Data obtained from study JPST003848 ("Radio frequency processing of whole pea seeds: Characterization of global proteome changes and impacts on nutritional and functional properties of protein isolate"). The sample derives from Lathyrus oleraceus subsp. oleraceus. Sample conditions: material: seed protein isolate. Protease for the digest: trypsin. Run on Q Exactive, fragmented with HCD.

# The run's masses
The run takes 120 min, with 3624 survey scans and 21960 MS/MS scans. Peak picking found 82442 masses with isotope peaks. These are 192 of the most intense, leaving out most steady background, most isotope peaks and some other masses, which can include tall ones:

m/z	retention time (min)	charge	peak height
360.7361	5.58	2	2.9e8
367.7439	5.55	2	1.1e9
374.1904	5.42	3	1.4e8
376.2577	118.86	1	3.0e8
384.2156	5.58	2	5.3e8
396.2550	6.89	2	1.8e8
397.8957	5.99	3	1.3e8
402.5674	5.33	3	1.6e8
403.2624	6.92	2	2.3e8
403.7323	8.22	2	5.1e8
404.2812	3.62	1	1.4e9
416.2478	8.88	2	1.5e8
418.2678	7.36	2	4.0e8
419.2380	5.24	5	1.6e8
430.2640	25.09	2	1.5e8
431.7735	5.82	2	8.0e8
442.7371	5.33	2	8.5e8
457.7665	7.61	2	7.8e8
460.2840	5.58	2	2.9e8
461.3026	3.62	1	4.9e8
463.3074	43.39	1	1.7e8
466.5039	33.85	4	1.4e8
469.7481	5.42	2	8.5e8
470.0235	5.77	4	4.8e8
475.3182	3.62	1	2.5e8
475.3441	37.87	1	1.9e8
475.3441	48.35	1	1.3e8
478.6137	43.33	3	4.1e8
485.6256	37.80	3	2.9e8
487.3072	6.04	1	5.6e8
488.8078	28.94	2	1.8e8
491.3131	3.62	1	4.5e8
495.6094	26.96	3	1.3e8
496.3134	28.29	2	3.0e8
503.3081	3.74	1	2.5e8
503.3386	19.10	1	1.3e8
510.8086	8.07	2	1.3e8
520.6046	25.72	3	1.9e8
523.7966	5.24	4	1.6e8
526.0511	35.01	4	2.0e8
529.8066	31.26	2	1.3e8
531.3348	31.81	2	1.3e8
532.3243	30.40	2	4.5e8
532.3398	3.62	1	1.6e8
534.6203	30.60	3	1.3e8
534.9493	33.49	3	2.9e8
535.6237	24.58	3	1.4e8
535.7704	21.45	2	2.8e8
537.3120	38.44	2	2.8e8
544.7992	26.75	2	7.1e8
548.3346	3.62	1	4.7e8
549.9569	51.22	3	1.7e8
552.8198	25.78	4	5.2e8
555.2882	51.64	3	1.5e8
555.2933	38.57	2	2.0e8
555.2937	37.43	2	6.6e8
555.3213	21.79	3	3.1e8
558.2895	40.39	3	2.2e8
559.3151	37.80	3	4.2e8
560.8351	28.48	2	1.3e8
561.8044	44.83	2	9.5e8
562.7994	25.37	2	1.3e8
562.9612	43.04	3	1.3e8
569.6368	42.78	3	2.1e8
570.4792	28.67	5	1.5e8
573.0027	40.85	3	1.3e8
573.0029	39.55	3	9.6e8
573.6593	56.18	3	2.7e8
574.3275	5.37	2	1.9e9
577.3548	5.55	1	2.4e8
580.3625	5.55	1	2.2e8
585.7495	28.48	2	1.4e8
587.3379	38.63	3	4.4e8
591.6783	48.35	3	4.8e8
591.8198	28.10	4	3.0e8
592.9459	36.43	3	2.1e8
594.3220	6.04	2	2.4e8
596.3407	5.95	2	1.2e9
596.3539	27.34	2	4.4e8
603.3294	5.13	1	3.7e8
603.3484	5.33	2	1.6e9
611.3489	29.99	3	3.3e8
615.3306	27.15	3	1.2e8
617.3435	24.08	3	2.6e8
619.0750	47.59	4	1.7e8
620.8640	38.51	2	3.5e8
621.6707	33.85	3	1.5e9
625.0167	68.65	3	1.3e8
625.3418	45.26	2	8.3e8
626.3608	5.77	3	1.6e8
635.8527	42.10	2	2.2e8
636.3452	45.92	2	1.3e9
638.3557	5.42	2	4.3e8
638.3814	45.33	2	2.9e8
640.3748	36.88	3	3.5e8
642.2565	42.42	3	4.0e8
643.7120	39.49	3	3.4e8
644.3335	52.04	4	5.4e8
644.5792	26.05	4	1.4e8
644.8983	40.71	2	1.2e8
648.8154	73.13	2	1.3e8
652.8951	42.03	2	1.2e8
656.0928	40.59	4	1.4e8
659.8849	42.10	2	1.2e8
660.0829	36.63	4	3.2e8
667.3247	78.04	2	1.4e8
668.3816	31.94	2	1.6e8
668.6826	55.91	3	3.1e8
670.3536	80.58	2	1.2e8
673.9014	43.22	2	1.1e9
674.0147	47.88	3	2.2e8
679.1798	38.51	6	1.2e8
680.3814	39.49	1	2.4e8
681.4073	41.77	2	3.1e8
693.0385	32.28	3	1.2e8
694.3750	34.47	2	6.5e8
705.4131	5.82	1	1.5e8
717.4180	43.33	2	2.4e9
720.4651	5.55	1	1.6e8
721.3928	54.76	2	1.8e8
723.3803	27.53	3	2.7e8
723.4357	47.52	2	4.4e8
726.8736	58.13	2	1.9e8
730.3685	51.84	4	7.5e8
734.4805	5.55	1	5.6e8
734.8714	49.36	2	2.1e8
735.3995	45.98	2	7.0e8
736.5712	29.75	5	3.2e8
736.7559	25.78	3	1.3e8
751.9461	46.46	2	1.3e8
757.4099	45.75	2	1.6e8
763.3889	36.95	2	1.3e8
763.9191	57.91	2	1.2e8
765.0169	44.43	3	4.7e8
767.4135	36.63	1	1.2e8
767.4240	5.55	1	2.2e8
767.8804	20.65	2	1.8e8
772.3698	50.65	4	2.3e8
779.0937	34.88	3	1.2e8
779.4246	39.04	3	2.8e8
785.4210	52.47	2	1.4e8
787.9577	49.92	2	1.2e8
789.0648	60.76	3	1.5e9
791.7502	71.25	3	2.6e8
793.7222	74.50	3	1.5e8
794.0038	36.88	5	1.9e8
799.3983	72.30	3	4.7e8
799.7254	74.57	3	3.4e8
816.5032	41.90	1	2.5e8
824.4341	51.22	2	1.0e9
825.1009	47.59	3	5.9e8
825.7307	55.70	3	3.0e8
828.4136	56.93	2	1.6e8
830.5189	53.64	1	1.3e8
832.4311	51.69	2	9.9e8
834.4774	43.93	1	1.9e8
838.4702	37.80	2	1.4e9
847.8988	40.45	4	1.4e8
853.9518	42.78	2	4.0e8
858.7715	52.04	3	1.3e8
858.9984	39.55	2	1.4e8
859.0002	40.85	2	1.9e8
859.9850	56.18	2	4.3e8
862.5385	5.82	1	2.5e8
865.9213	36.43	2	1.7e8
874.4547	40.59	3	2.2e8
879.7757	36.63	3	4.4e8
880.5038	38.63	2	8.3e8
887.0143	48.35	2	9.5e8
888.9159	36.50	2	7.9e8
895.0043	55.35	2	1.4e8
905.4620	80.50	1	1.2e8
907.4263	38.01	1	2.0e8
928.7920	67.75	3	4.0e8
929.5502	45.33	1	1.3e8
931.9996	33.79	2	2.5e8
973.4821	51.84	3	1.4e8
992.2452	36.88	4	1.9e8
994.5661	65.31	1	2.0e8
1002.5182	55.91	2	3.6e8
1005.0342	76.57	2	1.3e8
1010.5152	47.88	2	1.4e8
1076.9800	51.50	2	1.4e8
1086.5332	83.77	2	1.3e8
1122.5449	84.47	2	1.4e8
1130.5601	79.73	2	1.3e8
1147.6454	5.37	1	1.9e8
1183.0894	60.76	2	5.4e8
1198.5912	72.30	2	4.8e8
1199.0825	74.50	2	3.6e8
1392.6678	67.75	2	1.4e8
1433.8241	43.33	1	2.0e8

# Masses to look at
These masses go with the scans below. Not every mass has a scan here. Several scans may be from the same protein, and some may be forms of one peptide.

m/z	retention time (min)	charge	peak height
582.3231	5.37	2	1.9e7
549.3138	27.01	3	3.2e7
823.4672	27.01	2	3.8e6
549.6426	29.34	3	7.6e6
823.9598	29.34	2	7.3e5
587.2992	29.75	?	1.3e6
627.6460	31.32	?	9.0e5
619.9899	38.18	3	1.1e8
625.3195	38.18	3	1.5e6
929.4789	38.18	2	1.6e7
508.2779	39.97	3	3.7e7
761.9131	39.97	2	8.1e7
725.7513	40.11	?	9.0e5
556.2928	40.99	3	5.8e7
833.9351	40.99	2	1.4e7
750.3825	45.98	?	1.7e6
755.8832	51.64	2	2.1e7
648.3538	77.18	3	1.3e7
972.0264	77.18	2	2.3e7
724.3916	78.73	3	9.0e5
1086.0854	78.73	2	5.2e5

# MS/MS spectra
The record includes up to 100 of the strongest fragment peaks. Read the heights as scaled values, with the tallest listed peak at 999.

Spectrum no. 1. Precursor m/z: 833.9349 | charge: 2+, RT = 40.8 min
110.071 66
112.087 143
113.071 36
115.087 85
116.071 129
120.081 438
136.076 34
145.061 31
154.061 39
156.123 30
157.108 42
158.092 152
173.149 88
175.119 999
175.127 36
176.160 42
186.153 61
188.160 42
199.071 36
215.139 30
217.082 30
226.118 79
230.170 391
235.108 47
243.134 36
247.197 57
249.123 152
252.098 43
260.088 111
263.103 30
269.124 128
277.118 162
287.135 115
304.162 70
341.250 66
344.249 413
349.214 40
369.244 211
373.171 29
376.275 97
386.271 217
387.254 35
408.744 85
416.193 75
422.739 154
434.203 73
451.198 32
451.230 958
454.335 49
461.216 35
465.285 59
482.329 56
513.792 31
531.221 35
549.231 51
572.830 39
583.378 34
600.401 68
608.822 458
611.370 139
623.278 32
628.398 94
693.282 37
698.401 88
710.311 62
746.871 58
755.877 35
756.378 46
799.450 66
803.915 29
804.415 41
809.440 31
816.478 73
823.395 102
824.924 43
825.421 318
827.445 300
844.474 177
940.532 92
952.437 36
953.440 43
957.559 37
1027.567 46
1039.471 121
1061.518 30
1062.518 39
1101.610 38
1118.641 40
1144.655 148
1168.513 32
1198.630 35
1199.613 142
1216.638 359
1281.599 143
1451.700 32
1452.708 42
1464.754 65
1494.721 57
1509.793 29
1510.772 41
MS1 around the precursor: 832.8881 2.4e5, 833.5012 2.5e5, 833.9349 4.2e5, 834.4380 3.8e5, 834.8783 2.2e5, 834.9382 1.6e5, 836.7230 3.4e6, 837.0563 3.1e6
Plausible peptides:
* [TMT6plex]-RLESEISGDFER: more likely than not, 80%
* [TMT6plex]-RLESELSGDFER: less likely, 20%
Protein: Annexin (KIW84_056064, A0A9D4WX61)
Annotated peaks, taking the likeliest candidate: 175.12: y1, 304.16: y2, 451.23: y3, 623.28: y5, 710.31: y6, 823.40: y7, 952.44: y8, 1039.47: y9, 1168.51: y10, 1281.60: y11, 386.27: b1, 628.40: b3, 844.47: b5, 957.56: b6, 1101.61: b8, 1216.64: b9, 608.82: b9^2, 746.87: b11^2, 157.11: y1-H2O, 158.09: y1-NH3, 287.14: y2-NH3, 434.20: y3-NH3, 549.23: y4-NH3, 693.28: y6-NH3, 482.33: b2-NH3, 611.37: b3-NH3, 698.40: b4-NH3, 827.45: b5-NH3, 940.53: b6-NH3, 1027.57: b7-NH3, 513.79: b7-H2O^2, 1198.63: b9-H2O, 1199.61: b9-NH3, 600.40: a3, 816.48: a5, 824.92: precursor-H2O^2, 825.42: precursor-NH3^2, 145.06: int. SG, 199.07: int. ES-H2O, 215.14: int. LE-CO, 217.08: int. ES, 235.11: int. DF-CO, 243.13: int. LE, 249.12: int. FE-CO, 260.09: int. SGD, 263.10: int. DF, 277.12: int. FE, 373.17: int. ISGD, 112.09: imm R-NH3, 120.08: imm F, 230.17: whole tag, 953.44: y8 M+1

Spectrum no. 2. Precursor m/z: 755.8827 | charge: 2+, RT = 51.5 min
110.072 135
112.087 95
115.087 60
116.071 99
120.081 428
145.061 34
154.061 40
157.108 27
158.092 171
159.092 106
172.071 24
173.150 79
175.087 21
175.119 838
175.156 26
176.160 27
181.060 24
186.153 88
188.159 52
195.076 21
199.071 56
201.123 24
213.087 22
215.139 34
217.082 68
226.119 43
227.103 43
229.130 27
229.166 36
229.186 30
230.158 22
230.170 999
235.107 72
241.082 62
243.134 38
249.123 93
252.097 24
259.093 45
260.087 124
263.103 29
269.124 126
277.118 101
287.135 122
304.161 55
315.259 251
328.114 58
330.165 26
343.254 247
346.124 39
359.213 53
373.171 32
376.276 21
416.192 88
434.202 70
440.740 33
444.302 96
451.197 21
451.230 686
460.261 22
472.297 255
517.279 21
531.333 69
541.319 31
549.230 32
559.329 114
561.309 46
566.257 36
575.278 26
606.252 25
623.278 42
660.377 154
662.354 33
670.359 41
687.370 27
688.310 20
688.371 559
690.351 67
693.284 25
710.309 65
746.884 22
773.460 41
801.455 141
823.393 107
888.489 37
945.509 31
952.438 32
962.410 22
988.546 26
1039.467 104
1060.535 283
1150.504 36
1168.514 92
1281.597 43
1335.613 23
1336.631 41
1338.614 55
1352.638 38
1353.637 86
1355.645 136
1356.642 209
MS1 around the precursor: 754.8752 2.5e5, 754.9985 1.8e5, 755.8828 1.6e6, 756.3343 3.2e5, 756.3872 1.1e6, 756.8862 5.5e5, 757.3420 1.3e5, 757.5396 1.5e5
Plausible peptides:
* [TMT6plex]-LESEISGDFER: more likely than not, 80%
* [TMT6plex]-LESELSGDFER: less likely, 20%
Protein: Annexin (KIW84_056064, A0A9D4WX61)
Annotated peaks, taking the likeliest candidate: 175.12: y1, 304.16: y2, 451.23: y3, 566.26: y4, 623.28: y5, 710.31: y6, 823.39: y7, 952.44: y8, 1039.47: y9, 1168.51: y10, 343.25: b1, 472.30: b2, 559.33: b3, 688.37: b4, 801.46: b5, 888.49: b6, 945.51: b7, 1060.54: b8, 157.11: y1-H2O, 158.09: y1-NH3, 287.14: y2-NH3, 434.20: y3-NH3, 549.23: y4-NH3, 606.25: y5-NH3, 693.28: y6-NH3, 1150.50: y10-H2O, 541.32: b3-H2O, 670.36: b4-H2O, 315.26: a1, 444.30: a2, 531.33: a3, 660.38: a4, 773.46: a5, 746.88: precursor-H2O^2, 145.06: int. SG, 199.07: int. ES-H2O, 201.12: int. IS, 215.14: int. EI-CO, 217.08: int. ES, 235.11: int. DF-CO, 243.13: int. EI, 249.12: int. FE-CO, 260.09: int. SGD, 263.10: int. DF, 277.12: int. FE, 328.11: int. ESE-H2O, 330.17: int. SEI, 346.12: int. ESE, 373.17: int. ISGD, 112.09: imm R-NH3, 120.08: imm F, 230.17: whole tag

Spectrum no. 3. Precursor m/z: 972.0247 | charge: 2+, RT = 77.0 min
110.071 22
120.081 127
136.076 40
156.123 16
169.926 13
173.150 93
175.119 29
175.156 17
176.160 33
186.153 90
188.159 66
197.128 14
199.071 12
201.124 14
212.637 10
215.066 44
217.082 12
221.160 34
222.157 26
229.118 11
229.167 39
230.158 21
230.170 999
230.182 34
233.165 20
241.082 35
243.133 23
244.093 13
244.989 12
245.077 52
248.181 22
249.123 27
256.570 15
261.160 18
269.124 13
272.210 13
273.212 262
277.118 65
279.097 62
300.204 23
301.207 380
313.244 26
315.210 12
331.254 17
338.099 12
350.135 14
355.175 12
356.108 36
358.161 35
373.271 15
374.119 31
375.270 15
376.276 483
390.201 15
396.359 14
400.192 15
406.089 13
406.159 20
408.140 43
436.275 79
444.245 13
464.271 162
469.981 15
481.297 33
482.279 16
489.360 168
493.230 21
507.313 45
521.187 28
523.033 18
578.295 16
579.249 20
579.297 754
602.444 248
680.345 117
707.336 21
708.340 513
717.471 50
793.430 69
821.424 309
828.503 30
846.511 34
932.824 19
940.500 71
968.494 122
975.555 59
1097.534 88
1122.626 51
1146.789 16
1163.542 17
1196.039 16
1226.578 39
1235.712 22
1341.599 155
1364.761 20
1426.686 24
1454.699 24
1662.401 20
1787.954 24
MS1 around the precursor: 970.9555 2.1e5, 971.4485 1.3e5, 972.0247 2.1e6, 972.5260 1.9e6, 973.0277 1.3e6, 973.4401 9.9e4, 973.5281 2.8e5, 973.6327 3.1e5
Plausible peptides:
* [TMT6plex]-AYDELFEEDLLK[TMT6plex]: almost certain, 99%
Protein: Annexin (KIW84_056064, A0A9D4WX61)
Annotated peaks: 376.28: y1, 489.36: y2, 602.44: y3, 717.47: y4, 846.51: y5, 975.56: y6, 1122.63: y7, 1235.71: y8, 1364.76: y9, 301.21: b1, 464.27: b2, 579.30: b3, 708.34: b4, 821.42: b5, 968.49: b6, 1097.53: b7, 1226.58: b8, 1341.60: b9, 1454.70: b10, 828.50: y5-H2O, 273.21: a1, 436.28: a2, 680.35: a4, 793.43: a5, 940.50: a6, 1426.69: a10, 201.12: int. DL-CO, 217.08: int. DE-CO, 229.12: int. DL, 233.17: int. LF-CO, 243.13: int. EL, 245.08: int. DE, 249.12: int. FE-CO, 261.16: int. LF, 277.12: int. FE, 279.10: int. YD, 356.11: int. EED-H2O, 358.16: int. DEL, 374.12: int. EED, 390.20: int. ELF, 406.16: int. FEE, 408.14: int. YDE, 521.19: int. FEED, 120.08: imm F, 136.08: imm Y, 230.17: whole tag

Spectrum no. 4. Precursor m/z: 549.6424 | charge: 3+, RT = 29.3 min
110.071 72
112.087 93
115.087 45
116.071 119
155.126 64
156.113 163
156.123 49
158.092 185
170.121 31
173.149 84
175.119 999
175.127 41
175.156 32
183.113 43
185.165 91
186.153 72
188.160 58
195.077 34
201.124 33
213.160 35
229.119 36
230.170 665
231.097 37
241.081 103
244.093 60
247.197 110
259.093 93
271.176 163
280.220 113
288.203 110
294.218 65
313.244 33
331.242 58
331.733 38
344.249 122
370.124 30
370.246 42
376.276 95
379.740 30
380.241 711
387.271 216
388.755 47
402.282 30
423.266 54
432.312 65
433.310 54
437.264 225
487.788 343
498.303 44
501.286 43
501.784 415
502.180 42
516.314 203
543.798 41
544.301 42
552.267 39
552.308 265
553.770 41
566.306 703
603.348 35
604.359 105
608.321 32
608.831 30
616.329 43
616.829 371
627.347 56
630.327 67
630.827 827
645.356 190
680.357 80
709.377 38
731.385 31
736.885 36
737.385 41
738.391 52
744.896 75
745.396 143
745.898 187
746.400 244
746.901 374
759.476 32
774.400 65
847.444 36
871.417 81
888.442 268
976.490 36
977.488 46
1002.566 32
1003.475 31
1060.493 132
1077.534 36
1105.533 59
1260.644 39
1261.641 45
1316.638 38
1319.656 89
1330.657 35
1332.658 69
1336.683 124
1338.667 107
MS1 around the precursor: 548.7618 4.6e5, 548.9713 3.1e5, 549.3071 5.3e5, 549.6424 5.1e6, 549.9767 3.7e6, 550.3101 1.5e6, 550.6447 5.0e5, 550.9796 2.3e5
Plausible peptides:
* [TMT6plex]-K[TMT6plex]GN[Deamidated]NEEEVIR: almost certain, 99%
Protein: Annexin (KIW84_056064, A0A9D4WX61)
Annotated peaks: 175.12: y1, 288.20: y2, 387.27: y3, 516.31: y4, 645.36: y5, 774.40: y6, 888.44: y7, 1003.48: y8, 1060.49: y9, 294.22: b1^2, 759.48: b3, 380.24: b3^2, 437.26: b4^2, 1002.57: b5, 501.78: b5^2, 566.31: b6^2, 1260.64: b7, 630.83: b7^2, 680.36: b8^2, 158.09: y1-NH3, 271.18: y2-NH3, 370.25: y3-NH3, 498.30: y4-H2O, 627.35: y5-H2O, 871.42: y7-NH3, 185.17: int. VI-CO, 201.12: int. EV-CO, 213.16: int. VI, 229.12: int. EV, 231.10: int. EE-CO, 241.08: int. EE-H2O, 244.09: int. NE, 259.09: int. EE, 502.18: int. NEEE, 112.09: imm R-NH3, 230.17: whole tag, 1261.64: b7 M+1

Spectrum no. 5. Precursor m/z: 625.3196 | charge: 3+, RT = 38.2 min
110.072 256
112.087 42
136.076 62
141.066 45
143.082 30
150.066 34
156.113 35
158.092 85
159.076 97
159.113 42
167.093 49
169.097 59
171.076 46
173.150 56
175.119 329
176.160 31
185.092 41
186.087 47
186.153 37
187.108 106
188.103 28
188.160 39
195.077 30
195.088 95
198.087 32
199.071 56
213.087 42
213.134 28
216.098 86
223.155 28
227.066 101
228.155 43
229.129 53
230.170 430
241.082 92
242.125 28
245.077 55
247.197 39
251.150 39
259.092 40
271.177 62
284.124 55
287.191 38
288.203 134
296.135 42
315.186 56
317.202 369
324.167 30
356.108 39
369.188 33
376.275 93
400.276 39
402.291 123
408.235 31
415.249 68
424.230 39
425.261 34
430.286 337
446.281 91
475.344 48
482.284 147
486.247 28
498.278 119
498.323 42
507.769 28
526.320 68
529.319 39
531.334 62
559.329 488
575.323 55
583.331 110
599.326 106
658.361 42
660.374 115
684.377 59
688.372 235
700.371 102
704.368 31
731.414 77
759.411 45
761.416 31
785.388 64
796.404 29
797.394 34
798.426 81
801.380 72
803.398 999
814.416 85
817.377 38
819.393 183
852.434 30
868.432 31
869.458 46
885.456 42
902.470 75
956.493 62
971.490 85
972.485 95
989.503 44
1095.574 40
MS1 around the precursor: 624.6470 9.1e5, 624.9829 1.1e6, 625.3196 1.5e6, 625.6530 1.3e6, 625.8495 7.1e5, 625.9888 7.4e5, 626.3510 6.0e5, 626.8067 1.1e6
Plausible peptides: unassigned

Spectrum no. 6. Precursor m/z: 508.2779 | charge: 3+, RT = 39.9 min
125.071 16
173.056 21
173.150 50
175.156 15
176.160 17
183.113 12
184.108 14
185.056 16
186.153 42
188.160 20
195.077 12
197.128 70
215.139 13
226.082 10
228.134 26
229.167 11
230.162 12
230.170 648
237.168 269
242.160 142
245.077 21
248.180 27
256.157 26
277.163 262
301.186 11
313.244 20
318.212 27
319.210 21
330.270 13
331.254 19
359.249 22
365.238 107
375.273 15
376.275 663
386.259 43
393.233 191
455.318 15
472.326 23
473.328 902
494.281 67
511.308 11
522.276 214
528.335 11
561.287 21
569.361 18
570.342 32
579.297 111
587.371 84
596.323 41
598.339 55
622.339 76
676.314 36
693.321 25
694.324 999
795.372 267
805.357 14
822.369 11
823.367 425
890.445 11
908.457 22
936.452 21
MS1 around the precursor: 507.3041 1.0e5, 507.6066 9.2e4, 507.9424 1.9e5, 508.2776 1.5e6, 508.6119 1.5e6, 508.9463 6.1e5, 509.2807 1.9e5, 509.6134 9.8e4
Plausible peptides:
* [TMT6plex]-YEGDEINPK[TMT6plex]: almost certain, 99%
Protein: Annexin (KIW84_056064, A0A9D4WX61)
Annotated peaks: 376.28: y1, 473.33: y2, 237.17: y2^2, 587.37: y3, 393.23: b1, 522.28: b2, 579.30: b3, 694.32: b4, 823.37: b5, 936.45: b6, 359.25: y1-NH3, 455.32: y2-H2O, 569.36: y3-H2O, 570.34: y3-NH3, 561.29: b3-H2O, 676.31: b4-H2O, 805.36: b5-H2O, 365.24: a1, 494.28: a2, 795.37: a5, 908.46: a6, 173.06: int. GD, 228.13: int. IN, 245.08: int. DE, 230.17: whole tag

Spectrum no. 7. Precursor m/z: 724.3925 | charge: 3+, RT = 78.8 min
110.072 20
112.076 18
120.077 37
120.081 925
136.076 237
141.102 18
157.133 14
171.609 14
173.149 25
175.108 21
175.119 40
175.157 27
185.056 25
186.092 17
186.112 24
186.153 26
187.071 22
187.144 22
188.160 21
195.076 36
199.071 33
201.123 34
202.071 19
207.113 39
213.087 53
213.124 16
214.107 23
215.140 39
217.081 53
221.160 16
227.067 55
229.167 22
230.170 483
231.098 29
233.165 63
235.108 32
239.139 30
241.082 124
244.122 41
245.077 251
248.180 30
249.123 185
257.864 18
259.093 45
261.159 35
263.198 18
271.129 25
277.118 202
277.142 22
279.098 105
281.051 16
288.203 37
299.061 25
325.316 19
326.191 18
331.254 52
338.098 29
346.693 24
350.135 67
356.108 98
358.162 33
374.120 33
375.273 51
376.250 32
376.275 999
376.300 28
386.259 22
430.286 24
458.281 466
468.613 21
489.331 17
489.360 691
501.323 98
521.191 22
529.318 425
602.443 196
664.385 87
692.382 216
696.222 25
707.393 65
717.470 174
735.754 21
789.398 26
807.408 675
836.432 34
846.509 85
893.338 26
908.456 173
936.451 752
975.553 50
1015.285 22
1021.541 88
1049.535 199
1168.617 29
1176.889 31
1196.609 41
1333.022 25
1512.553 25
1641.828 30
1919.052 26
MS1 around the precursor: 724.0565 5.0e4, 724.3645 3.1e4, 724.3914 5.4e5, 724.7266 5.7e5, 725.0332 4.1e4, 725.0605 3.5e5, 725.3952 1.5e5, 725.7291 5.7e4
Relative to scan 3, this peptide measures about 228.12 Da heavier. Recurring here: scan 3's y1, y2, y3, y4, y5 and y6. Shifted by that mass: scan 3's b1 to 529.32 (b2 here), b2 to 692.38 (b3 here), b3 to 807.41 (b4 here), b4 to 936.45 (b5 here), b5 to 1049.54 (b6 here).
Plausible peptides:
* [TMT6plex]-K[Succinyl]AYDELFEEDLLK[TMT6plex]: highly likely, 90%
Protein: Annexin (KIW84_056064, A0A9D4WX61)
Annotated peaks: 376.28: y1, 489.36: y2, 602.44: y3, 717.47: y4, 846.51: y5, 975.55: y6, 458.28: b1, 529.32: b2, 692.38: b3, 346.69: b3^2, 807.41: b4, 936.45: b5, 1049.54: b6, 1196.61: b7, 789.40: b4-H2O, 430.29: a1, 501.32: a2, 664.39: a3, 908.46: a5, 1021.54: a6, 207.11: int. AY-CO, 217.08: int. DE-CO, 227.07: int. DE-H2O, 231.10: int. EE-CO, 233.17: int. LF-CO, 235.11: int. AY, 241.08: int. EE-H2O, 245.08: int. DE, 249.12: int. FE-CO, 259.09: int. EE, 261.16: int. LF, 277.12: int. FE, 279.10: int. YD, 350.14: int. AYD, 356.11: int. EED-H2O, 358.16: int. DEL, 374.12: int. EED, 521.19: int. FEED, 120.08: imm F, 136.08: imm Y, 230.17: whole tag

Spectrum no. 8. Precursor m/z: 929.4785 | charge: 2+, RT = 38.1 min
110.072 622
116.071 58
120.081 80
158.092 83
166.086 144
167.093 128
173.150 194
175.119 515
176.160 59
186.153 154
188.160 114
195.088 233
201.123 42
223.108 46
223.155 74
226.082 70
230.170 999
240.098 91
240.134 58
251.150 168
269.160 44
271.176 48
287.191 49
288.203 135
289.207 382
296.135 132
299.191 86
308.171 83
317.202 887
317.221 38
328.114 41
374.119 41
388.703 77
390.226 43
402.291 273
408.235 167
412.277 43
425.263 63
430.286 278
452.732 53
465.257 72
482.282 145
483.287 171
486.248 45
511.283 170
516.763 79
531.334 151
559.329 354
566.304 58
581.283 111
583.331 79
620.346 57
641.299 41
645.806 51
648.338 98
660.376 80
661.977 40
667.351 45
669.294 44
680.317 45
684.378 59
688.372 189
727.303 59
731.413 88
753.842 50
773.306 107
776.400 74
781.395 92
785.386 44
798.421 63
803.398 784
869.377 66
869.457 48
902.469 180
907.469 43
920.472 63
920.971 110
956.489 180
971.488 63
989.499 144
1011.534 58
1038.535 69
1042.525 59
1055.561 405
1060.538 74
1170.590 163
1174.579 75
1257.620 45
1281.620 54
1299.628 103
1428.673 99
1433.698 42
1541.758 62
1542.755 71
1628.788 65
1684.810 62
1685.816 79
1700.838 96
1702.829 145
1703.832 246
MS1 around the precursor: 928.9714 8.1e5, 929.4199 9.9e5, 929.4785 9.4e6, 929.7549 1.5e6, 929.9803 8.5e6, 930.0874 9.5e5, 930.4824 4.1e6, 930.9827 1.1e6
Plausible peptides:
* [TMT6plex]-SIEEDVSANTTGHLR: almost certain, 99%
Protein: Annexin (KIW84_056064, A0A9D4WX61)
Annotated peaks: 175.12: y1, 288.20: y2, 425.26: y3, 482.28: y4, 583.33: y5, 684.38: y6, 798.42: y7, 869.46: y8, 956.49: y9, 1055.56: y10, 1170.59: y11, 1299.63: y12, 1428.67: y13, 1541.76: y14, 317.20: b1, 430.29: b2, 559.33: b3, 688.37: b4, 803.40: b5, 902.47: b6, 989.50: b7, 1060.54: b8, 1174.58: b9, 1433.70: b12, 158.09: y1-NH3, 271.18: y2-NH3, 408.24: y3-NH3, 465.26: y4-NH3, 566.30: y5-NH3, 667.35: y6-NH3, 781.40: y7-NH3, 1038.54: y10-NH3, 1281.62: y12-H2O, 412.28: b2-H2O, 785.39: b5-H2O, 971.49: b7-H2O, 1042.53: b8-H2O, 1257.62: b10-H2O, 289.21: a1, 402.29: a2, 531.33: a3, 660.38: a4, 920.47: precursor-H2O^2, 920.97: precursor-NH3^2, 167.09: int. GH-CO, 195.09: int. GH, 223.16: int. HL-CO, 251.15: int. HL, 296.14: int. TGH, 308.17: int. GHL, 374.12: int. EED, 110.07: imm H, 230.17: whole tag, 1542.76: y14 M+1

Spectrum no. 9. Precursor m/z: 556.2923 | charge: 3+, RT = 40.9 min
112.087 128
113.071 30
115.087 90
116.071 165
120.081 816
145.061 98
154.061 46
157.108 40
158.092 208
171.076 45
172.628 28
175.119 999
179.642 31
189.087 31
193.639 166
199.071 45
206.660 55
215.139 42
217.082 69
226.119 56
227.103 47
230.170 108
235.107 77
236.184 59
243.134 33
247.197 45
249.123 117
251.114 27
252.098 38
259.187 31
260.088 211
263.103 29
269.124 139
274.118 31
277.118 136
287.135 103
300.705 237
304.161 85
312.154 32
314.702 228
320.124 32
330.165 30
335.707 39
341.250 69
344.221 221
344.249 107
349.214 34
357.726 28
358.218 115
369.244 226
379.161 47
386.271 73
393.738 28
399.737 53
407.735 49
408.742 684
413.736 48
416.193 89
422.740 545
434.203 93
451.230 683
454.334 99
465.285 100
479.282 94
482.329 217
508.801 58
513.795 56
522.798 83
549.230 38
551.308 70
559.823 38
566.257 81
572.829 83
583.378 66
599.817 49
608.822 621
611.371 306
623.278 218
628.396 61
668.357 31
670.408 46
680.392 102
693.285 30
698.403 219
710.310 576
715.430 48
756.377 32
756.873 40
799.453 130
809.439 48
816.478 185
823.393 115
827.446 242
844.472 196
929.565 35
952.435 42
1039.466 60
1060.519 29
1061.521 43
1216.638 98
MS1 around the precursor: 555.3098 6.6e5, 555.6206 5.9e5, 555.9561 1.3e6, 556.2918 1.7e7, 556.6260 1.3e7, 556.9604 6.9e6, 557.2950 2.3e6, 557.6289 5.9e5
Plausible peptides:
* [TMT6plex]-RLESEISGDFER: more likely than not, 80%
* [TMT6plex]-RLESELSGDFER: less likely, 20%
Protein: Annexin (KIW84_056064, A0A9D4WX61)
Annotated peaks, taking the likeliest candidate: 175.12: y1, 304.16: y2, 451.23: y3, 226.12: y3^2, 566.26: y4, 623.28: y5, 710.31: y6, 823.39: y7, 952.44: y8, 1039.47: y9, 386.27: b1, 193.64: b1^2, 628.40: b3, 314.70: b3^2, 715.43: b4, 358.22: b4^2, 844.47: b5, 422.74: b5^2, 479.28: b6^2, 522.80: b7^2, 551.31: b8^2, 1216.64: b9, 608.82: b9^2, 157.11: y1-H2O, 158.09: y1-NH3, 287.14: y2-NH3, 434.20: y3-NH3, 549.23: y4-NH3, 693.29: y6-NH3, 482.33: b2-NH3, 611.37: b3-NH3, 698.40: b4-NH3, 349.21: b4-H2O^2, 827.45: b5-NH3, 413.74: b5-H2O^2, 513.80: b7-H2O^2, 599.82: b9-H2O^2, 816.48: a5, 145.06: int. SG, 189.09: int. ES-CO, 199.07: int. ES-H2O, 215.14: int. LE-CO, 217.08: int. ES, 235.11: int. DF-CO, 243.13: int. LE, 249.12: int. FE-CO, 260.09: int. SGD, 263.10: int. DF, 277.12: int. FE, 312.15: int. LES-H2O, 320.12: int. GDF, 330.17: int. LES, 112.09: imm R-NH3, 120.08: imm F, 230.17: whole tag

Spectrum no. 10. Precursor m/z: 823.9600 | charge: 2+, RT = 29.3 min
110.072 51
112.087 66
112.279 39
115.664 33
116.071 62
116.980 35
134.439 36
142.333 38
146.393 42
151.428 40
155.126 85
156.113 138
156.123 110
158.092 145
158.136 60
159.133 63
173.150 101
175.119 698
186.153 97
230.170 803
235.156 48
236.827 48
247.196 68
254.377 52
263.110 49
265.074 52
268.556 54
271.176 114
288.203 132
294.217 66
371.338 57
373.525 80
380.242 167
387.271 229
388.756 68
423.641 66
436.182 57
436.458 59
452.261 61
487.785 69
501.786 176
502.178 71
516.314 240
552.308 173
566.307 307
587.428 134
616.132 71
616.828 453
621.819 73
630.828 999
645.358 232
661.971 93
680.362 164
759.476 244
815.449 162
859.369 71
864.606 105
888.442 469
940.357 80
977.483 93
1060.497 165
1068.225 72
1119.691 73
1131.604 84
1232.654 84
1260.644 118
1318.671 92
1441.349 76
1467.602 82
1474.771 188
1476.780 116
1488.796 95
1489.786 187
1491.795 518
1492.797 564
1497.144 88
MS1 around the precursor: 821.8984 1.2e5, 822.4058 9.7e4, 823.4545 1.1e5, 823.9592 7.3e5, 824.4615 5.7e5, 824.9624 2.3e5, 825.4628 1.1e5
The same neutral mass as scan 4, at another charge and at about the same time. Shared peaks include that scan's b8^2, y1, y2, y3, y4, y5, y7 and y9.
Plausible peptides:
* [TMT6plex]-K[TMT6plex]GN[Deamidated]NEEEVIR: almost certain, 99%
Protein: Annexin (KIW84_056064, A0A9D4WX61)
Annotated peaks: 175.12: y1, 288.20: y2, 387.27: y3, 516.31: y4, 645.36: y5, 888.44: y7, 1060.50: y9, 587.43: b1, 759.48: b3, 501.79: b5^2, 1131.60: b6, 566.31: b6^2, 1260.64: b7, 630.83: b7^2, 680.36: b8^2, 158.09: y1-NH3, 271.18: y2-NH3, 621.82: b7-H2O^2, 1232.65: a7, 815.45: precursor-NH3^2, 502.18: int. NEEE, 112.09: imm R-NH3, 230.17: whole tag

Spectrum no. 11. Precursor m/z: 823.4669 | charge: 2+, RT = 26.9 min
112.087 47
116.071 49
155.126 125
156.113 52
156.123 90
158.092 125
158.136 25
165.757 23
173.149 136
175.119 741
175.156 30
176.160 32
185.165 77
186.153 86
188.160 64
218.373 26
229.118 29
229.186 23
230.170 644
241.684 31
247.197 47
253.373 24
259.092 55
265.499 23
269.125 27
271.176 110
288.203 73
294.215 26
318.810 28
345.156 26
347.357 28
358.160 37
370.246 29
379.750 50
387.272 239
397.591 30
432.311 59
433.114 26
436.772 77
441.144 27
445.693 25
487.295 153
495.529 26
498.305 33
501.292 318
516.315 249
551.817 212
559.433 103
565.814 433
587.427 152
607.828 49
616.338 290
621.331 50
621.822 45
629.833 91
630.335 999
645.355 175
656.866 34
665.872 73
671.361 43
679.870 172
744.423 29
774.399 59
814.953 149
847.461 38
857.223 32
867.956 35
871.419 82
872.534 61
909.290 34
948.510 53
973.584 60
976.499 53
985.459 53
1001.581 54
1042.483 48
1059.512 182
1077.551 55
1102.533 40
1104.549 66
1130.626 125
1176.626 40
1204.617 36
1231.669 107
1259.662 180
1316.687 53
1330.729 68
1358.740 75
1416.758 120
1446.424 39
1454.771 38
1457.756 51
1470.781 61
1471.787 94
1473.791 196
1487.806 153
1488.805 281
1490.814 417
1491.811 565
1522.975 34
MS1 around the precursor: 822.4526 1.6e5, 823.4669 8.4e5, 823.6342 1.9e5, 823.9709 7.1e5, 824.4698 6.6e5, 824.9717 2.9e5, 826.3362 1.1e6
Compared with scan 4, the neutral mass is about 0.99 Da lighter. Shared peaks include that scan's y1, y2, y3, y4, y5 and y6. Shifted by that mass, divided by the ion's charge: that scan's b5 to 1001.58, b5^2 to 501.29, b6^2 to 565.81, b7 to 1259.66, b7^2 to 630.34.
Plausible peptides:
* [TMT6plex]-K[TMT6plex]GNNEEEVIR: almost certain, 99%
Protein: Annexin (KIW84_056064, A0A9D4WX61)
Annotated peaks: 175.12: y1, 288.20: y2, 387.27: y3, 516.32: y4, 645.36: y5, 774.40: y6, 1059.51: y9, 587.43: b1, 872.53: b4, 1001.58: b5, 501.29: b5^2, 1130.63: b6, 565.81: b6^2, 1259.66: b7, 630.34: b7^2, 1358.74: b8, 679.87: b8^2, 158.09: y1-NH3, 271.18: y2-NH3, 370.25: y3-NH3, 498.31: y4-H2O, 871.42: y7-NH3, 985.46: y8-NH3, 1042.48: y9-NH3, 621.33: b7-H2O^2, 621.82: b7-NH3^2, 671.36: b8-NH3^2, 559.43: a1, 973.58: a5, 1231.67: a7, 1330.73: a8, 814.95: precursor-NH3^2, 229.12: int. EV, 259.09: int. EE, 358.16: int. EEV, 112.09: imm R-NH3, 230.17: whole tag

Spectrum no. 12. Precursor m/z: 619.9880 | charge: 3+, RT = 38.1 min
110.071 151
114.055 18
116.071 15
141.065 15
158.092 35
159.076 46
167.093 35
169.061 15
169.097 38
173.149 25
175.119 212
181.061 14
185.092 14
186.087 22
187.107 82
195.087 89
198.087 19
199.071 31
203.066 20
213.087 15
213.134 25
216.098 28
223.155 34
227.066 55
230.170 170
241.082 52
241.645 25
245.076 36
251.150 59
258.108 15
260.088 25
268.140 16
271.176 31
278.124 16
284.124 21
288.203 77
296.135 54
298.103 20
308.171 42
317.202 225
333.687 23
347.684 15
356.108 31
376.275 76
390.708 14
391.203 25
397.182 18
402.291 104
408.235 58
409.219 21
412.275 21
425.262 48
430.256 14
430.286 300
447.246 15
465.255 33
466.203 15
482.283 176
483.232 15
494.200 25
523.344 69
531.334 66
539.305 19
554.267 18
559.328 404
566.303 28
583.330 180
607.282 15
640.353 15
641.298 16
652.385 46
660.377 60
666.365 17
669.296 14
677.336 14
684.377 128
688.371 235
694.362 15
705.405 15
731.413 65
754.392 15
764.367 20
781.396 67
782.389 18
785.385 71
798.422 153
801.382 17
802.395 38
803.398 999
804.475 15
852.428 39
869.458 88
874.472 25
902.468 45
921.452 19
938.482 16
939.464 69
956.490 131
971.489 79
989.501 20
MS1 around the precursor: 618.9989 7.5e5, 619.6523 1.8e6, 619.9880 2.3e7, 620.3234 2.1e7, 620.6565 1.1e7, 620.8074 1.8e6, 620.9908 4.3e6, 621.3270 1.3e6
Same neutral mass as scan 8, in a different charge state and at about the same time. Shared peaks include scan 8's y2, y3, y4, y5, y6, y7, y8 and y9.
Plausible peptides:
* [TMT6plex]-SIEEDVSANTTGHLR: almost certain, 99%
Protein: Annexin (KIW84_056064, A0A9D4WX61)
Annotated peaks: 175.12: y1, 288.20: y2, 425.26: y3, 213.13: y3^2, 482.28: y4, 241.65: y4^2, 583.33: y5, 684.38: y6, 798.42: y7, 869.46: y8, 956.49: y9, 317.20: b1, 430.29: b2, 559.33: b3, 688.37: b4, 803.40: b5, 902.47: b6, 989.50: b7, 158.09: y1-NH3, 271.18: y2-NH3, 408.24: y3-NH3, 465.26: y4-NH3, 566.30: y5-NH3, 666.37: y6-H2O, 333.69: y6-H2O^2, 781.40: y7-NH3, 390.71: y7-H2O^2, 391.20: y7-NH3^2, 852.43: y8-NH3, 938.48: y9-H2O, 939.46: y9-NH3, 412.28: b2-H2O, 785.39: b5-H2O, 971.49: b7-H2O, 402.29: a2, 531.33: a3, 660.38: a4, 874.47: a6, 141.07: int. SA-H2O, 159.08: int. SA, 167.09: int. GH-CO, 169.10: int. VS-H2O, 186.09: int. AN, 187.11: int. VS, 195.09: int. GH, 198.09: int. NT-H2O, 216.10: int. NT, 223.16: int. HL-CO, 227.07: int. ED-H2O, 245.08: int. ED, 251.15: int. HL, 278.12: int. TGH-H2O, 296.14: int. TGH, 308.17: int. GHL, 397.18: int. TTGH, 409.22: int. TGHL, 110.07: imm H, 230.17: whole tag

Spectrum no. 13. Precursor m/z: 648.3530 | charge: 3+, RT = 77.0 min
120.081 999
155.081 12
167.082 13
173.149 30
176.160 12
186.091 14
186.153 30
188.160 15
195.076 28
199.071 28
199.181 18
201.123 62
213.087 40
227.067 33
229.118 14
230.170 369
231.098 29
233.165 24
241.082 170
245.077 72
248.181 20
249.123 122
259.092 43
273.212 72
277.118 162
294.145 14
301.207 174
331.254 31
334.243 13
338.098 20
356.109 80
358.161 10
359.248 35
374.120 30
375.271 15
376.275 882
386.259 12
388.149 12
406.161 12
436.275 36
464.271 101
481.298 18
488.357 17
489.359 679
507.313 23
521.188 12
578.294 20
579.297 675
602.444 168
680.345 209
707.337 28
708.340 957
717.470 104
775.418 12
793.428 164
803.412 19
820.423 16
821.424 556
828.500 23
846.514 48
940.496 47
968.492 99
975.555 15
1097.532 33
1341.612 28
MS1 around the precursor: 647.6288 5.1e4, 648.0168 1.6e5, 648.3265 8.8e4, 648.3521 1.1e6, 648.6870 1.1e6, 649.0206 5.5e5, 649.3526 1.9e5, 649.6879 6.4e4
Same neutral mass as scan 3, in a different charge state and at about the same time. The peaks in common include scan 3's b7, b9, y1, y2, y3, y4, y5 and y6.
Plausible peptides:
* [TMT6plex]-AYDELFEEDLLK[TMT6plex]: almost certain, 99%
Protein: Annexin (KIW84_056064, A0A9D4WX61)
Annotated peaks: 376.28: y1, 489.36: y2, 602.44: y3, 717.47: y4, 846.51: y5, 975.56: y6, 301.21: b1, 464.27: b2, 579.30: b3, 708.34: b4, 821.42: b5, 968.49: b6, 1097.53: b7, 1341.61: b9, 359.25: y1-NH3, 828.50: y5-H2O, 803.41: b5-H2O, 273.21: a1, 436.28: a2, 680.35: a4, 793.43: a5, 940.50: a6, 201.12: int. DL-CO, 227.07: int. DE-H2O, 229.12: int. DL, 231.10: int. EE-CO, 241.08: int. EE-H2O, 245.08: int. DE, 249.12: int. FE-CO, 259.09: int. EE, 277.12: int. FE, 356.11: int. EED-H2O, 358.16: int. DEL, 374.12: int. EED, 388.15: int. FEE-H2O, 406.16: int. FEE, 521.19: int. FEED, 120.08: imm F, 230.17: whole tag

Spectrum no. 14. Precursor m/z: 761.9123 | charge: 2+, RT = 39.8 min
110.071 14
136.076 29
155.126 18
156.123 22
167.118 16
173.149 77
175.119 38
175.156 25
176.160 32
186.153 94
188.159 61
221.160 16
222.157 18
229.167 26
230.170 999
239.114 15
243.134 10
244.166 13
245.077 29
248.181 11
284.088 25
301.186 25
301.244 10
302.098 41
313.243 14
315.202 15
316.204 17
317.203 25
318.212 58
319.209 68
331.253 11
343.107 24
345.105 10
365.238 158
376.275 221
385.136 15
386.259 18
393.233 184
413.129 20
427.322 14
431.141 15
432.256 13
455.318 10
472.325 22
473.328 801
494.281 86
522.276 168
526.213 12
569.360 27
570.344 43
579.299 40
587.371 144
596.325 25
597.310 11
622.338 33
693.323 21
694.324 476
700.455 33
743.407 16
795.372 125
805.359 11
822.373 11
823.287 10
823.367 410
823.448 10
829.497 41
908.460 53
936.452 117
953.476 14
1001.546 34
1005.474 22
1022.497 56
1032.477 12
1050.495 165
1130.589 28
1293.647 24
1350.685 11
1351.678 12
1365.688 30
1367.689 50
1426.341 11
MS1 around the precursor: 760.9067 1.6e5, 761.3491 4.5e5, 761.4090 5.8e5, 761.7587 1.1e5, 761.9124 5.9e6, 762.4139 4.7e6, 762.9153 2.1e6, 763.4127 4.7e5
The same neutral mass as scan 6, in a different charge state and at about the same time. Recurring here: that scan's b2, b3, b4, b5, b6, y1, y2 and y3.
Plausible peptides:
* [TMT6plex]-YEGDEINPK[TMT6plex]: almost certain, 99%
Protein: Annexin (KIW84_056064, A0A9D4WX61)
Annotated peaks: 376.28: y1, 473.33: y2, 587.37: y3, 700.46: y4, 829.50: y5, 1001.55: y7, 1130.59: y8, 393.23: b1, 522.28: b2, 579.30: b3, 694.32: b4, 823.37: b5, 936.45: b6, 1050.50: b7, 455.32: y2-H2O, 569.36: y3-H2O, 570.34: y3-NH3, 805.36: b5-H2O, 1032.48: b7-H2O, 365.24: a1, 494.28: a2, 795.37: a5, 908.46: a6, 1022.50: a7, 243.13: int. EI, 245.08: int. DE, 284.09: int. EGD-H2O, 302.10: int. EGD, 431.14: int. EGDE, 136.08: imm Y, 230.17: whole tag

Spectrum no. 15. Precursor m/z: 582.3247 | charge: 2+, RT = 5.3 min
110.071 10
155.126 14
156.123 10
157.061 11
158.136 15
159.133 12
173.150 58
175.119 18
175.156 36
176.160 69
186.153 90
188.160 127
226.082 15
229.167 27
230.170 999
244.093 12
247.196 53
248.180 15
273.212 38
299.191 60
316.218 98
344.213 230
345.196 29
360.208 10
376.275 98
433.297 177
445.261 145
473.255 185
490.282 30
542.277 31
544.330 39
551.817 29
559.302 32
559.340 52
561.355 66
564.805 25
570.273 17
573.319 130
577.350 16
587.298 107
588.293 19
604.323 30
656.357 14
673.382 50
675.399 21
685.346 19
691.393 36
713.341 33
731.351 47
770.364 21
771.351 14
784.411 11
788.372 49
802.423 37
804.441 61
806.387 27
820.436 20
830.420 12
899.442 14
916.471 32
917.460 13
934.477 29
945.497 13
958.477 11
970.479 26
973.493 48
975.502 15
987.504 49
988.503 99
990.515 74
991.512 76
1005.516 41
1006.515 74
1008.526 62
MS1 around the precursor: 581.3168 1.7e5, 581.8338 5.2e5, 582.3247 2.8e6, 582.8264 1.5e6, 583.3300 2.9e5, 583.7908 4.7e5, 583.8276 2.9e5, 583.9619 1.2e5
Plausible peptides: no confident match

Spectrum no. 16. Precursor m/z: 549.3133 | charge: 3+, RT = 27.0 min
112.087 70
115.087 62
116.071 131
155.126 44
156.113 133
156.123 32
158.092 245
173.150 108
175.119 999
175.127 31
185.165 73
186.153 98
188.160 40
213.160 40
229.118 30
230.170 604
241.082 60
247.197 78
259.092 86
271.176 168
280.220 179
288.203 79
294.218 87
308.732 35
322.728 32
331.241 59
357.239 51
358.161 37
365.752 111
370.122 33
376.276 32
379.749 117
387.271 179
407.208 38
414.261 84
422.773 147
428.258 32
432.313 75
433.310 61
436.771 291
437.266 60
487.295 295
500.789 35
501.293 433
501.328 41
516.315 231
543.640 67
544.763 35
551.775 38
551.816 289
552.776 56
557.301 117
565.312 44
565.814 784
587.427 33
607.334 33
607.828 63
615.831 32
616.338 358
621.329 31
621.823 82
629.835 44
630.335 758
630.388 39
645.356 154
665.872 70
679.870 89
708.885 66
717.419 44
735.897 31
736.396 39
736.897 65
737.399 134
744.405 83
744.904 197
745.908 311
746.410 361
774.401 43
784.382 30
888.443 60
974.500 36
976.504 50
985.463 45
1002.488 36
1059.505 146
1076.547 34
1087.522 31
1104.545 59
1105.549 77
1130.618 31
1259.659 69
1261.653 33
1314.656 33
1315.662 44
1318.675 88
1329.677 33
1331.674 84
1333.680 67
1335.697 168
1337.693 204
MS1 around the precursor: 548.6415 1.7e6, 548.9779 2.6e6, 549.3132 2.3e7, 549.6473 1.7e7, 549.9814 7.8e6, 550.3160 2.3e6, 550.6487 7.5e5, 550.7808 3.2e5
The same neutral mass as scan 11, in a different charge state and at about the same time. Shared peaks include that scan's b8^2, y1, y2, y3, y4, y5, y6 and y9.
Plausible peptides:
* [TMT6plex]-K[TMT6plex]GNNEEEVIR: almost certain, 99%
Protein: Annexin (KIW84_056064, A0A9D4WX61)
Annotated peaks: 175.12: y1, 288.20: y2, 387.27: y3, 516.32: y4, 645.36: y5, 774.40: y6, 888.44: y7, 1002.49: y8, 1059.51: y9, 587.43: b1, 294.22: b1^2, 322.73: b2^2, 379.75: b3^2, 436.77: b4^2, 501.29: b5^2, 1130.62: b6, 565.81: b6^2, 1259.66: b7, 630.34: b7^2, 679.87: b8^2, 158.09: y1-NH3, 271.18: y2-NH3, 985.46: y8-NH3, 428.26: b4-NH3^2, 557.30: b6-NH3^2, 621.33: b7-H2O^2, 621.82: b7-NH3^2, 543.64: precursor-NH3^3, 185.17: int. VI-CO, 213.16: int. VI, 229.12: int. EV, 241.08: int. EE-H2O, 259.09: int. EE, 358.16: int. EEV, 112.09: imm R-NH3, 230.17: whole tag

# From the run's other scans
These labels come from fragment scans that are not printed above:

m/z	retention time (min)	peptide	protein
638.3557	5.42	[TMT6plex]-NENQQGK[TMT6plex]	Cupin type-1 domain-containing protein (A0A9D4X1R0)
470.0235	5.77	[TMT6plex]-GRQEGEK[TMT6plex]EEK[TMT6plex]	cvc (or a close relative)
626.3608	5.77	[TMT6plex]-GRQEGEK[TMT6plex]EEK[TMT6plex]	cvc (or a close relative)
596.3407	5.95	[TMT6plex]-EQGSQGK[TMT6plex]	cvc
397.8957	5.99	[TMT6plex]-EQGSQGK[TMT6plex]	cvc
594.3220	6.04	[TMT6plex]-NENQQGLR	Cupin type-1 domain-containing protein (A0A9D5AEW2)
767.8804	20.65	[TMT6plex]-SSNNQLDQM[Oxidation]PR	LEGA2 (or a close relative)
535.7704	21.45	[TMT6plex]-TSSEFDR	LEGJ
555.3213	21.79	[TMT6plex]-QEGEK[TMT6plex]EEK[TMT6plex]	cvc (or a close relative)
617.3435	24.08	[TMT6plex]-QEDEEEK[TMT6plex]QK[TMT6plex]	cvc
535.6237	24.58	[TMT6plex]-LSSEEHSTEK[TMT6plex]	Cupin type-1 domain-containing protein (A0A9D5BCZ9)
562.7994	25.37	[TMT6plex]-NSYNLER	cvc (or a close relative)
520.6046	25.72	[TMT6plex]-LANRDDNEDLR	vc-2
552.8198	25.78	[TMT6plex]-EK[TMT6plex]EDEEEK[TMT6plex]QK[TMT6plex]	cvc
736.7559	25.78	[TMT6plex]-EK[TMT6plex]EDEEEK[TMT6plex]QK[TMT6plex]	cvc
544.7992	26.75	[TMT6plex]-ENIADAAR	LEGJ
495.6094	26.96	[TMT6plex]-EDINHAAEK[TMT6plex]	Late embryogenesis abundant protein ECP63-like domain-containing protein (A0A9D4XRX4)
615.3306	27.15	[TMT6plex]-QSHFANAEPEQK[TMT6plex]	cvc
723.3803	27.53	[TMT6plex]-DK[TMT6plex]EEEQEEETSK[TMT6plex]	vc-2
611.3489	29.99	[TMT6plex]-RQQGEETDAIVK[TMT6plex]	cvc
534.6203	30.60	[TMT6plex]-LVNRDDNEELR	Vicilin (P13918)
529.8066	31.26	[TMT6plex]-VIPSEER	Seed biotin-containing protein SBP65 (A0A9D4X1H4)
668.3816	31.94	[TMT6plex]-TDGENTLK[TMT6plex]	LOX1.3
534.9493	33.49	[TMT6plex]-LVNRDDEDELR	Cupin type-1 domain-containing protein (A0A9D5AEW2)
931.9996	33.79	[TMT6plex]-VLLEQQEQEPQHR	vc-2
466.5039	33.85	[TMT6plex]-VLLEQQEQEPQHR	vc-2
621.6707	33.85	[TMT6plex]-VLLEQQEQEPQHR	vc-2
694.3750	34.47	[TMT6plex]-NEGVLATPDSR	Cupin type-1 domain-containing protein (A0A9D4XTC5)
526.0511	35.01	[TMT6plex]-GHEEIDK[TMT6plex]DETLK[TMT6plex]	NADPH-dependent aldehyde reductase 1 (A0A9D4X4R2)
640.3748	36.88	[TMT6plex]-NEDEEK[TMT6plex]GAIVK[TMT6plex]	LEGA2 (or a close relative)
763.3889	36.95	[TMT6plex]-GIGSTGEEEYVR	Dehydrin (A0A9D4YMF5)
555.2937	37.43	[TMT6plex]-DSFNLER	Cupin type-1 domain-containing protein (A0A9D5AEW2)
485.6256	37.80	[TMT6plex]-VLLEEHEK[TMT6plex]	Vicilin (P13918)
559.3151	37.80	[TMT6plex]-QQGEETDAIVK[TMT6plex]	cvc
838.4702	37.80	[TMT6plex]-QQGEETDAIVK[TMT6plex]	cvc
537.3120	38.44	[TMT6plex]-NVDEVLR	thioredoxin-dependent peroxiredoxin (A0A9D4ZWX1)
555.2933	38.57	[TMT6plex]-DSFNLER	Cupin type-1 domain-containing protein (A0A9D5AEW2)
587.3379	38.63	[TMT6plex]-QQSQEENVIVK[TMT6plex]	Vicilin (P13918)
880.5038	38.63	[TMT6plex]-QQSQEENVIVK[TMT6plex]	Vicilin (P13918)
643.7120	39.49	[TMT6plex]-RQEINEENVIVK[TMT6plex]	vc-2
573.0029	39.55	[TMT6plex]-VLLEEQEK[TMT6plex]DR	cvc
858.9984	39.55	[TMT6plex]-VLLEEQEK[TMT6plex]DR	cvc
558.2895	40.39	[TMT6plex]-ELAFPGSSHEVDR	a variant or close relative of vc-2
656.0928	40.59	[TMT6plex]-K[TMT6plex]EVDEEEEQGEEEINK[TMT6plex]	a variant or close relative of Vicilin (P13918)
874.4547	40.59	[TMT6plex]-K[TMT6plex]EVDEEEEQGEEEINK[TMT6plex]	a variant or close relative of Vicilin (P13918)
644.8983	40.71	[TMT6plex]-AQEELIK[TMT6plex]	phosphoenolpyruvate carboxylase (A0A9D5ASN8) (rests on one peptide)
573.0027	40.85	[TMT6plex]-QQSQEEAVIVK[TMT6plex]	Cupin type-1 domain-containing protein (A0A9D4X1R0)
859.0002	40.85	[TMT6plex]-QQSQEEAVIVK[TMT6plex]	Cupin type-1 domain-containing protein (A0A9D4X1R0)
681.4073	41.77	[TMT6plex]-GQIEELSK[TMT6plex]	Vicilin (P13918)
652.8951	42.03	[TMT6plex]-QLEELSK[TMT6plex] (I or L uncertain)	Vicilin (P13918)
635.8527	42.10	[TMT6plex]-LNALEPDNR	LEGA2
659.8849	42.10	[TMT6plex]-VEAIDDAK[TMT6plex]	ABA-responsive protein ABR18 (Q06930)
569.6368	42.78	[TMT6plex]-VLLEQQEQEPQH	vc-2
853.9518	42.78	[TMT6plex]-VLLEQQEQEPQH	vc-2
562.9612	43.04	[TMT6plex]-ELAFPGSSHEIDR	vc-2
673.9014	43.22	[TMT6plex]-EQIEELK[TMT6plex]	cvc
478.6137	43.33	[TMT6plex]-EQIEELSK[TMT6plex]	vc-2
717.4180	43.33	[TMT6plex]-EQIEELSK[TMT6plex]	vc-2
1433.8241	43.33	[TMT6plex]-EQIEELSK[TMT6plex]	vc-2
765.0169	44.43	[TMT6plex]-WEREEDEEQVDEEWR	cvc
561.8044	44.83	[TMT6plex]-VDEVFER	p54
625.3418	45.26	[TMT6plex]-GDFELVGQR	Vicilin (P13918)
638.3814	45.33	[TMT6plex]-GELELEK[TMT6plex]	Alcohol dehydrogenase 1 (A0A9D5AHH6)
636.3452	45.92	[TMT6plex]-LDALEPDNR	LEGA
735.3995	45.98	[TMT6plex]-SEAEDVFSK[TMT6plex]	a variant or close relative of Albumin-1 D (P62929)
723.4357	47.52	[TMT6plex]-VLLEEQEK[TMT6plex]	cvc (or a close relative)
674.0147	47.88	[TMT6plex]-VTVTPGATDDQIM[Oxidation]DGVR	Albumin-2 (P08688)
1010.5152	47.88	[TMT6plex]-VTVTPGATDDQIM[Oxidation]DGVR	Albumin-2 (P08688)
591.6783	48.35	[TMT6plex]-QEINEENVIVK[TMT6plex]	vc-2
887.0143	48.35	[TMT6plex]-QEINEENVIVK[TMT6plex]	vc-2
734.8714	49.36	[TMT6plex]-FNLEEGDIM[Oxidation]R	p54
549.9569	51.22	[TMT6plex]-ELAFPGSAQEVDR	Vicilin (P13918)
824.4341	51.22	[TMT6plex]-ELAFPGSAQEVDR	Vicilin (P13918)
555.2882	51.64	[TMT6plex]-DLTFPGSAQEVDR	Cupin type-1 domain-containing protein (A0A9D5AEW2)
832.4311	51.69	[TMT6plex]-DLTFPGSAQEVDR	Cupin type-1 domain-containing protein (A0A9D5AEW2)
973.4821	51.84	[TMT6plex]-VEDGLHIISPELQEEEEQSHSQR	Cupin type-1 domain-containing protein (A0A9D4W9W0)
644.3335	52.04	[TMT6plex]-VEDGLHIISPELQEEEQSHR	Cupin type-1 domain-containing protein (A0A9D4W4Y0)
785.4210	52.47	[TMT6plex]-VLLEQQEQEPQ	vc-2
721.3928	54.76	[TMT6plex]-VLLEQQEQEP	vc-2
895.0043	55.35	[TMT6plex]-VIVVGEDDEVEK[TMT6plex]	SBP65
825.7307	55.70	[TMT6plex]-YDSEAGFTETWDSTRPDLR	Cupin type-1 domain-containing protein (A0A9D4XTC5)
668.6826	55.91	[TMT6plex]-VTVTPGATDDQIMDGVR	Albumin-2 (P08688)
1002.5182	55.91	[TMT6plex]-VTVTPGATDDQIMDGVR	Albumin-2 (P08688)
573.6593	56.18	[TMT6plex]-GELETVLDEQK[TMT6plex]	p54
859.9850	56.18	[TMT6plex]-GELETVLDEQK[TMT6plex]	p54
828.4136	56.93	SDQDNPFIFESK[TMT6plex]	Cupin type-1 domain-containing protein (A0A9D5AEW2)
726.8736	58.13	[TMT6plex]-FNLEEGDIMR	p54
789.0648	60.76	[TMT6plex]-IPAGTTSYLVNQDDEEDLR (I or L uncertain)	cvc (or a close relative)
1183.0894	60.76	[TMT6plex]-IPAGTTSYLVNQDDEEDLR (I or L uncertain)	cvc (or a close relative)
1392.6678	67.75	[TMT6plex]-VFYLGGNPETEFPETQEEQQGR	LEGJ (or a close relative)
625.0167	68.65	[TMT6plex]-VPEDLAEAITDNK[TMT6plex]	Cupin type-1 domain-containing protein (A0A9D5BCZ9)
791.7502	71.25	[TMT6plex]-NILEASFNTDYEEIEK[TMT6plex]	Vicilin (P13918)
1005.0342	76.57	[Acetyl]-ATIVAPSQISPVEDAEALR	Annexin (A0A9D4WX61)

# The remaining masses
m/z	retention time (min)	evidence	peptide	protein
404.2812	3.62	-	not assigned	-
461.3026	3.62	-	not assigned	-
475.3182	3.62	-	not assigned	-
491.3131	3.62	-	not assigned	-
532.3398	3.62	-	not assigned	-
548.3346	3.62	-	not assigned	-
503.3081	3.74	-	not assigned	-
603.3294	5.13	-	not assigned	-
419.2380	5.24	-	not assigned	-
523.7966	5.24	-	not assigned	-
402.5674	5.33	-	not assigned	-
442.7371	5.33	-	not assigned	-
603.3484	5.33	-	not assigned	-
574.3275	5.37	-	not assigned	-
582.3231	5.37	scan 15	not assigned	-
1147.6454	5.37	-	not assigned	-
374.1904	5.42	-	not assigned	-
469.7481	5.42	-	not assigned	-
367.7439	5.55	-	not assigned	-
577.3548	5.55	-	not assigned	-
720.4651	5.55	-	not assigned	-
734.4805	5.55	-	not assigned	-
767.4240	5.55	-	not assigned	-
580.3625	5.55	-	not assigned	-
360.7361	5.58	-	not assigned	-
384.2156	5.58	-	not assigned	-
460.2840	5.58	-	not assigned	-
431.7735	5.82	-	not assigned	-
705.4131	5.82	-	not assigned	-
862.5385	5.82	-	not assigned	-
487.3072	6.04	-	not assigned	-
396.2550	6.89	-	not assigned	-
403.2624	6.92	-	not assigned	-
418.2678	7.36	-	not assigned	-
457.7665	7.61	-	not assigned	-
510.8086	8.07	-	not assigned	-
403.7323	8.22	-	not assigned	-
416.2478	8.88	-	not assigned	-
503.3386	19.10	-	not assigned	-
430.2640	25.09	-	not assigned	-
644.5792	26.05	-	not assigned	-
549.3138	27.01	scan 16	[TMT6plex]-K[TMT6plex]GNNEEEVIR	Annexin (A0A9D4WX61)
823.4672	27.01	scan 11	[TMT6plex]-K[TMT6plex]GNNEEEVIR	Annexin (A0A9D4WX61)
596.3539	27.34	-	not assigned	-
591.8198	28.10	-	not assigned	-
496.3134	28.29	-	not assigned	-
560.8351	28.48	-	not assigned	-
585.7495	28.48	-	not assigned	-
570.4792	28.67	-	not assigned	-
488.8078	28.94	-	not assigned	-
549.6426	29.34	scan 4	[TMT6plex]-K[TMT6plex]GN[Deamidated]NEEEVIR	Annexin (A0A9D4WX61)
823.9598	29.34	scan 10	[TMT6plex]-K[TMT6plex]GN[Deamidated]NEEEVIR	Annexin (A0A9D4WX61)
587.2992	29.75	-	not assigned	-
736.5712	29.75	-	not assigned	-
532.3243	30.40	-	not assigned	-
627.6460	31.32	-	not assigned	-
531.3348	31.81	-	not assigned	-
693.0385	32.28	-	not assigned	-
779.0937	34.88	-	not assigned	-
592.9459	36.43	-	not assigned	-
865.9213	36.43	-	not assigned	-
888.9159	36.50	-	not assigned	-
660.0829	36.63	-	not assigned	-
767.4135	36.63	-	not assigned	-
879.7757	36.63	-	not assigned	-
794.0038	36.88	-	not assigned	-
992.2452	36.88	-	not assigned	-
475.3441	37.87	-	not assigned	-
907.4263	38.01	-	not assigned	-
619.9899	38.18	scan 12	[TMT6plex]-SIEEDVSANTTGHLR	Annexin (A0A9D4WX61)
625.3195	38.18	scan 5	not assigned	-
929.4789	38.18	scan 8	[TMT6plex]-SIEEDVSANTTGHLR	Annexin (A0A9D4WX61)
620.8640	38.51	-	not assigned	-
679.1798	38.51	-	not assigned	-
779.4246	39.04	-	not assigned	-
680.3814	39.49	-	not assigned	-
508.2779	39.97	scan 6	[TMT6plex]-YEGDEINPK[TMT6plex]	Annexin (A0A9D4WX61)
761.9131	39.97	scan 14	[TMT6plex]-YEGDEINPK[TMT6plex]	Annexin (A0A9D4WX61)
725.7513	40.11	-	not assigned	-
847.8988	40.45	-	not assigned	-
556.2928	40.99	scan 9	[TMT6plex]-RLESEISGDFER (I or L uncertain)	Annexin (A0A9D4WX61)
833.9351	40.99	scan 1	[TMT6plex]-RLESEISGDFER (I or L uncertain)	Annexin (A0A9D4WX61)
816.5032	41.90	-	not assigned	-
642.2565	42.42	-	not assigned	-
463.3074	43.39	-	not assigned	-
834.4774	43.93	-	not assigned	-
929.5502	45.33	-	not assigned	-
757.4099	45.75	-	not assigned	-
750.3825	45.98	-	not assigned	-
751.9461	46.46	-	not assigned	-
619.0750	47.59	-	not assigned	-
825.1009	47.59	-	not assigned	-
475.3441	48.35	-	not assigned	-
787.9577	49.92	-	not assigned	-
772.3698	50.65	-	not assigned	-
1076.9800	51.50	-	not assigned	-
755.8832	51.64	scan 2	[TMT6plex]-LESEISGDFER (I or L uncertain)	Annexin (A0A9D4WX61)
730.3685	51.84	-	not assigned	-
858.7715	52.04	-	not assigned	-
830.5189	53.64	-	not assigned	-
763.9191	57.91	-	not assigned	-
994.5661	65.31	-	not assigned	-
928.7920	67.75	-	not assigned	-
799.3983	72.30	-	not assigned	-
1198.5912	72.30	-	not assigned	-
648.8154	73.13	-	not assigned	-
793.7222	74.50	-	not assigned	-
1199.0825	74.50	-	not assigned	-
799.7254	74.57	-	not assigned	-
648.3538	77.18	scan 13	[TMT6plex]-AYDELFEEDLLK[TMT6plex]	Annexin (A0A9D4WX61)
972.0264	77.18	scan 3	[TMT6plex]-AYDELFEEDLLK[TMT6plex]	Annexin (A0A9D4WX61)
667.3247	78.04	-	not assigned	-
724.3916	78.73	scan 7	[TMT6plex]-K[Succinyl]AYDELFEEDLLK[TMT6plex]	Annexin (A0A9D4WX61)
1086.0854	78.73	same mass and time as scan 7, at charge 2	[TMT6plex]-K[Succinyl]AYDELFEEDLLK[TMT6plex]	Annexin (A0A9D4WX61)
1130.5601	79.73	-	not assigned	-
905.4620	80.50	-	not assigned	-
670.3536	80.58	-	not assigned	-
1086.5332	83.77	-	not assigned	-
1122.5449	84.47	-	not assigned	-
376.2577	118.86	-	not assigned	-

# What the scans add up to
- Scans 1, 2, 3, 4, 6, 7, 8, 9, 10, 11, 12, 13, 14 and 16: 7 peptides of Annexin (KIW84_056064, A0A9D4WX61). These scans cover residues 50-74, 131-145, 157-165 and 182-191 of its 315 residues.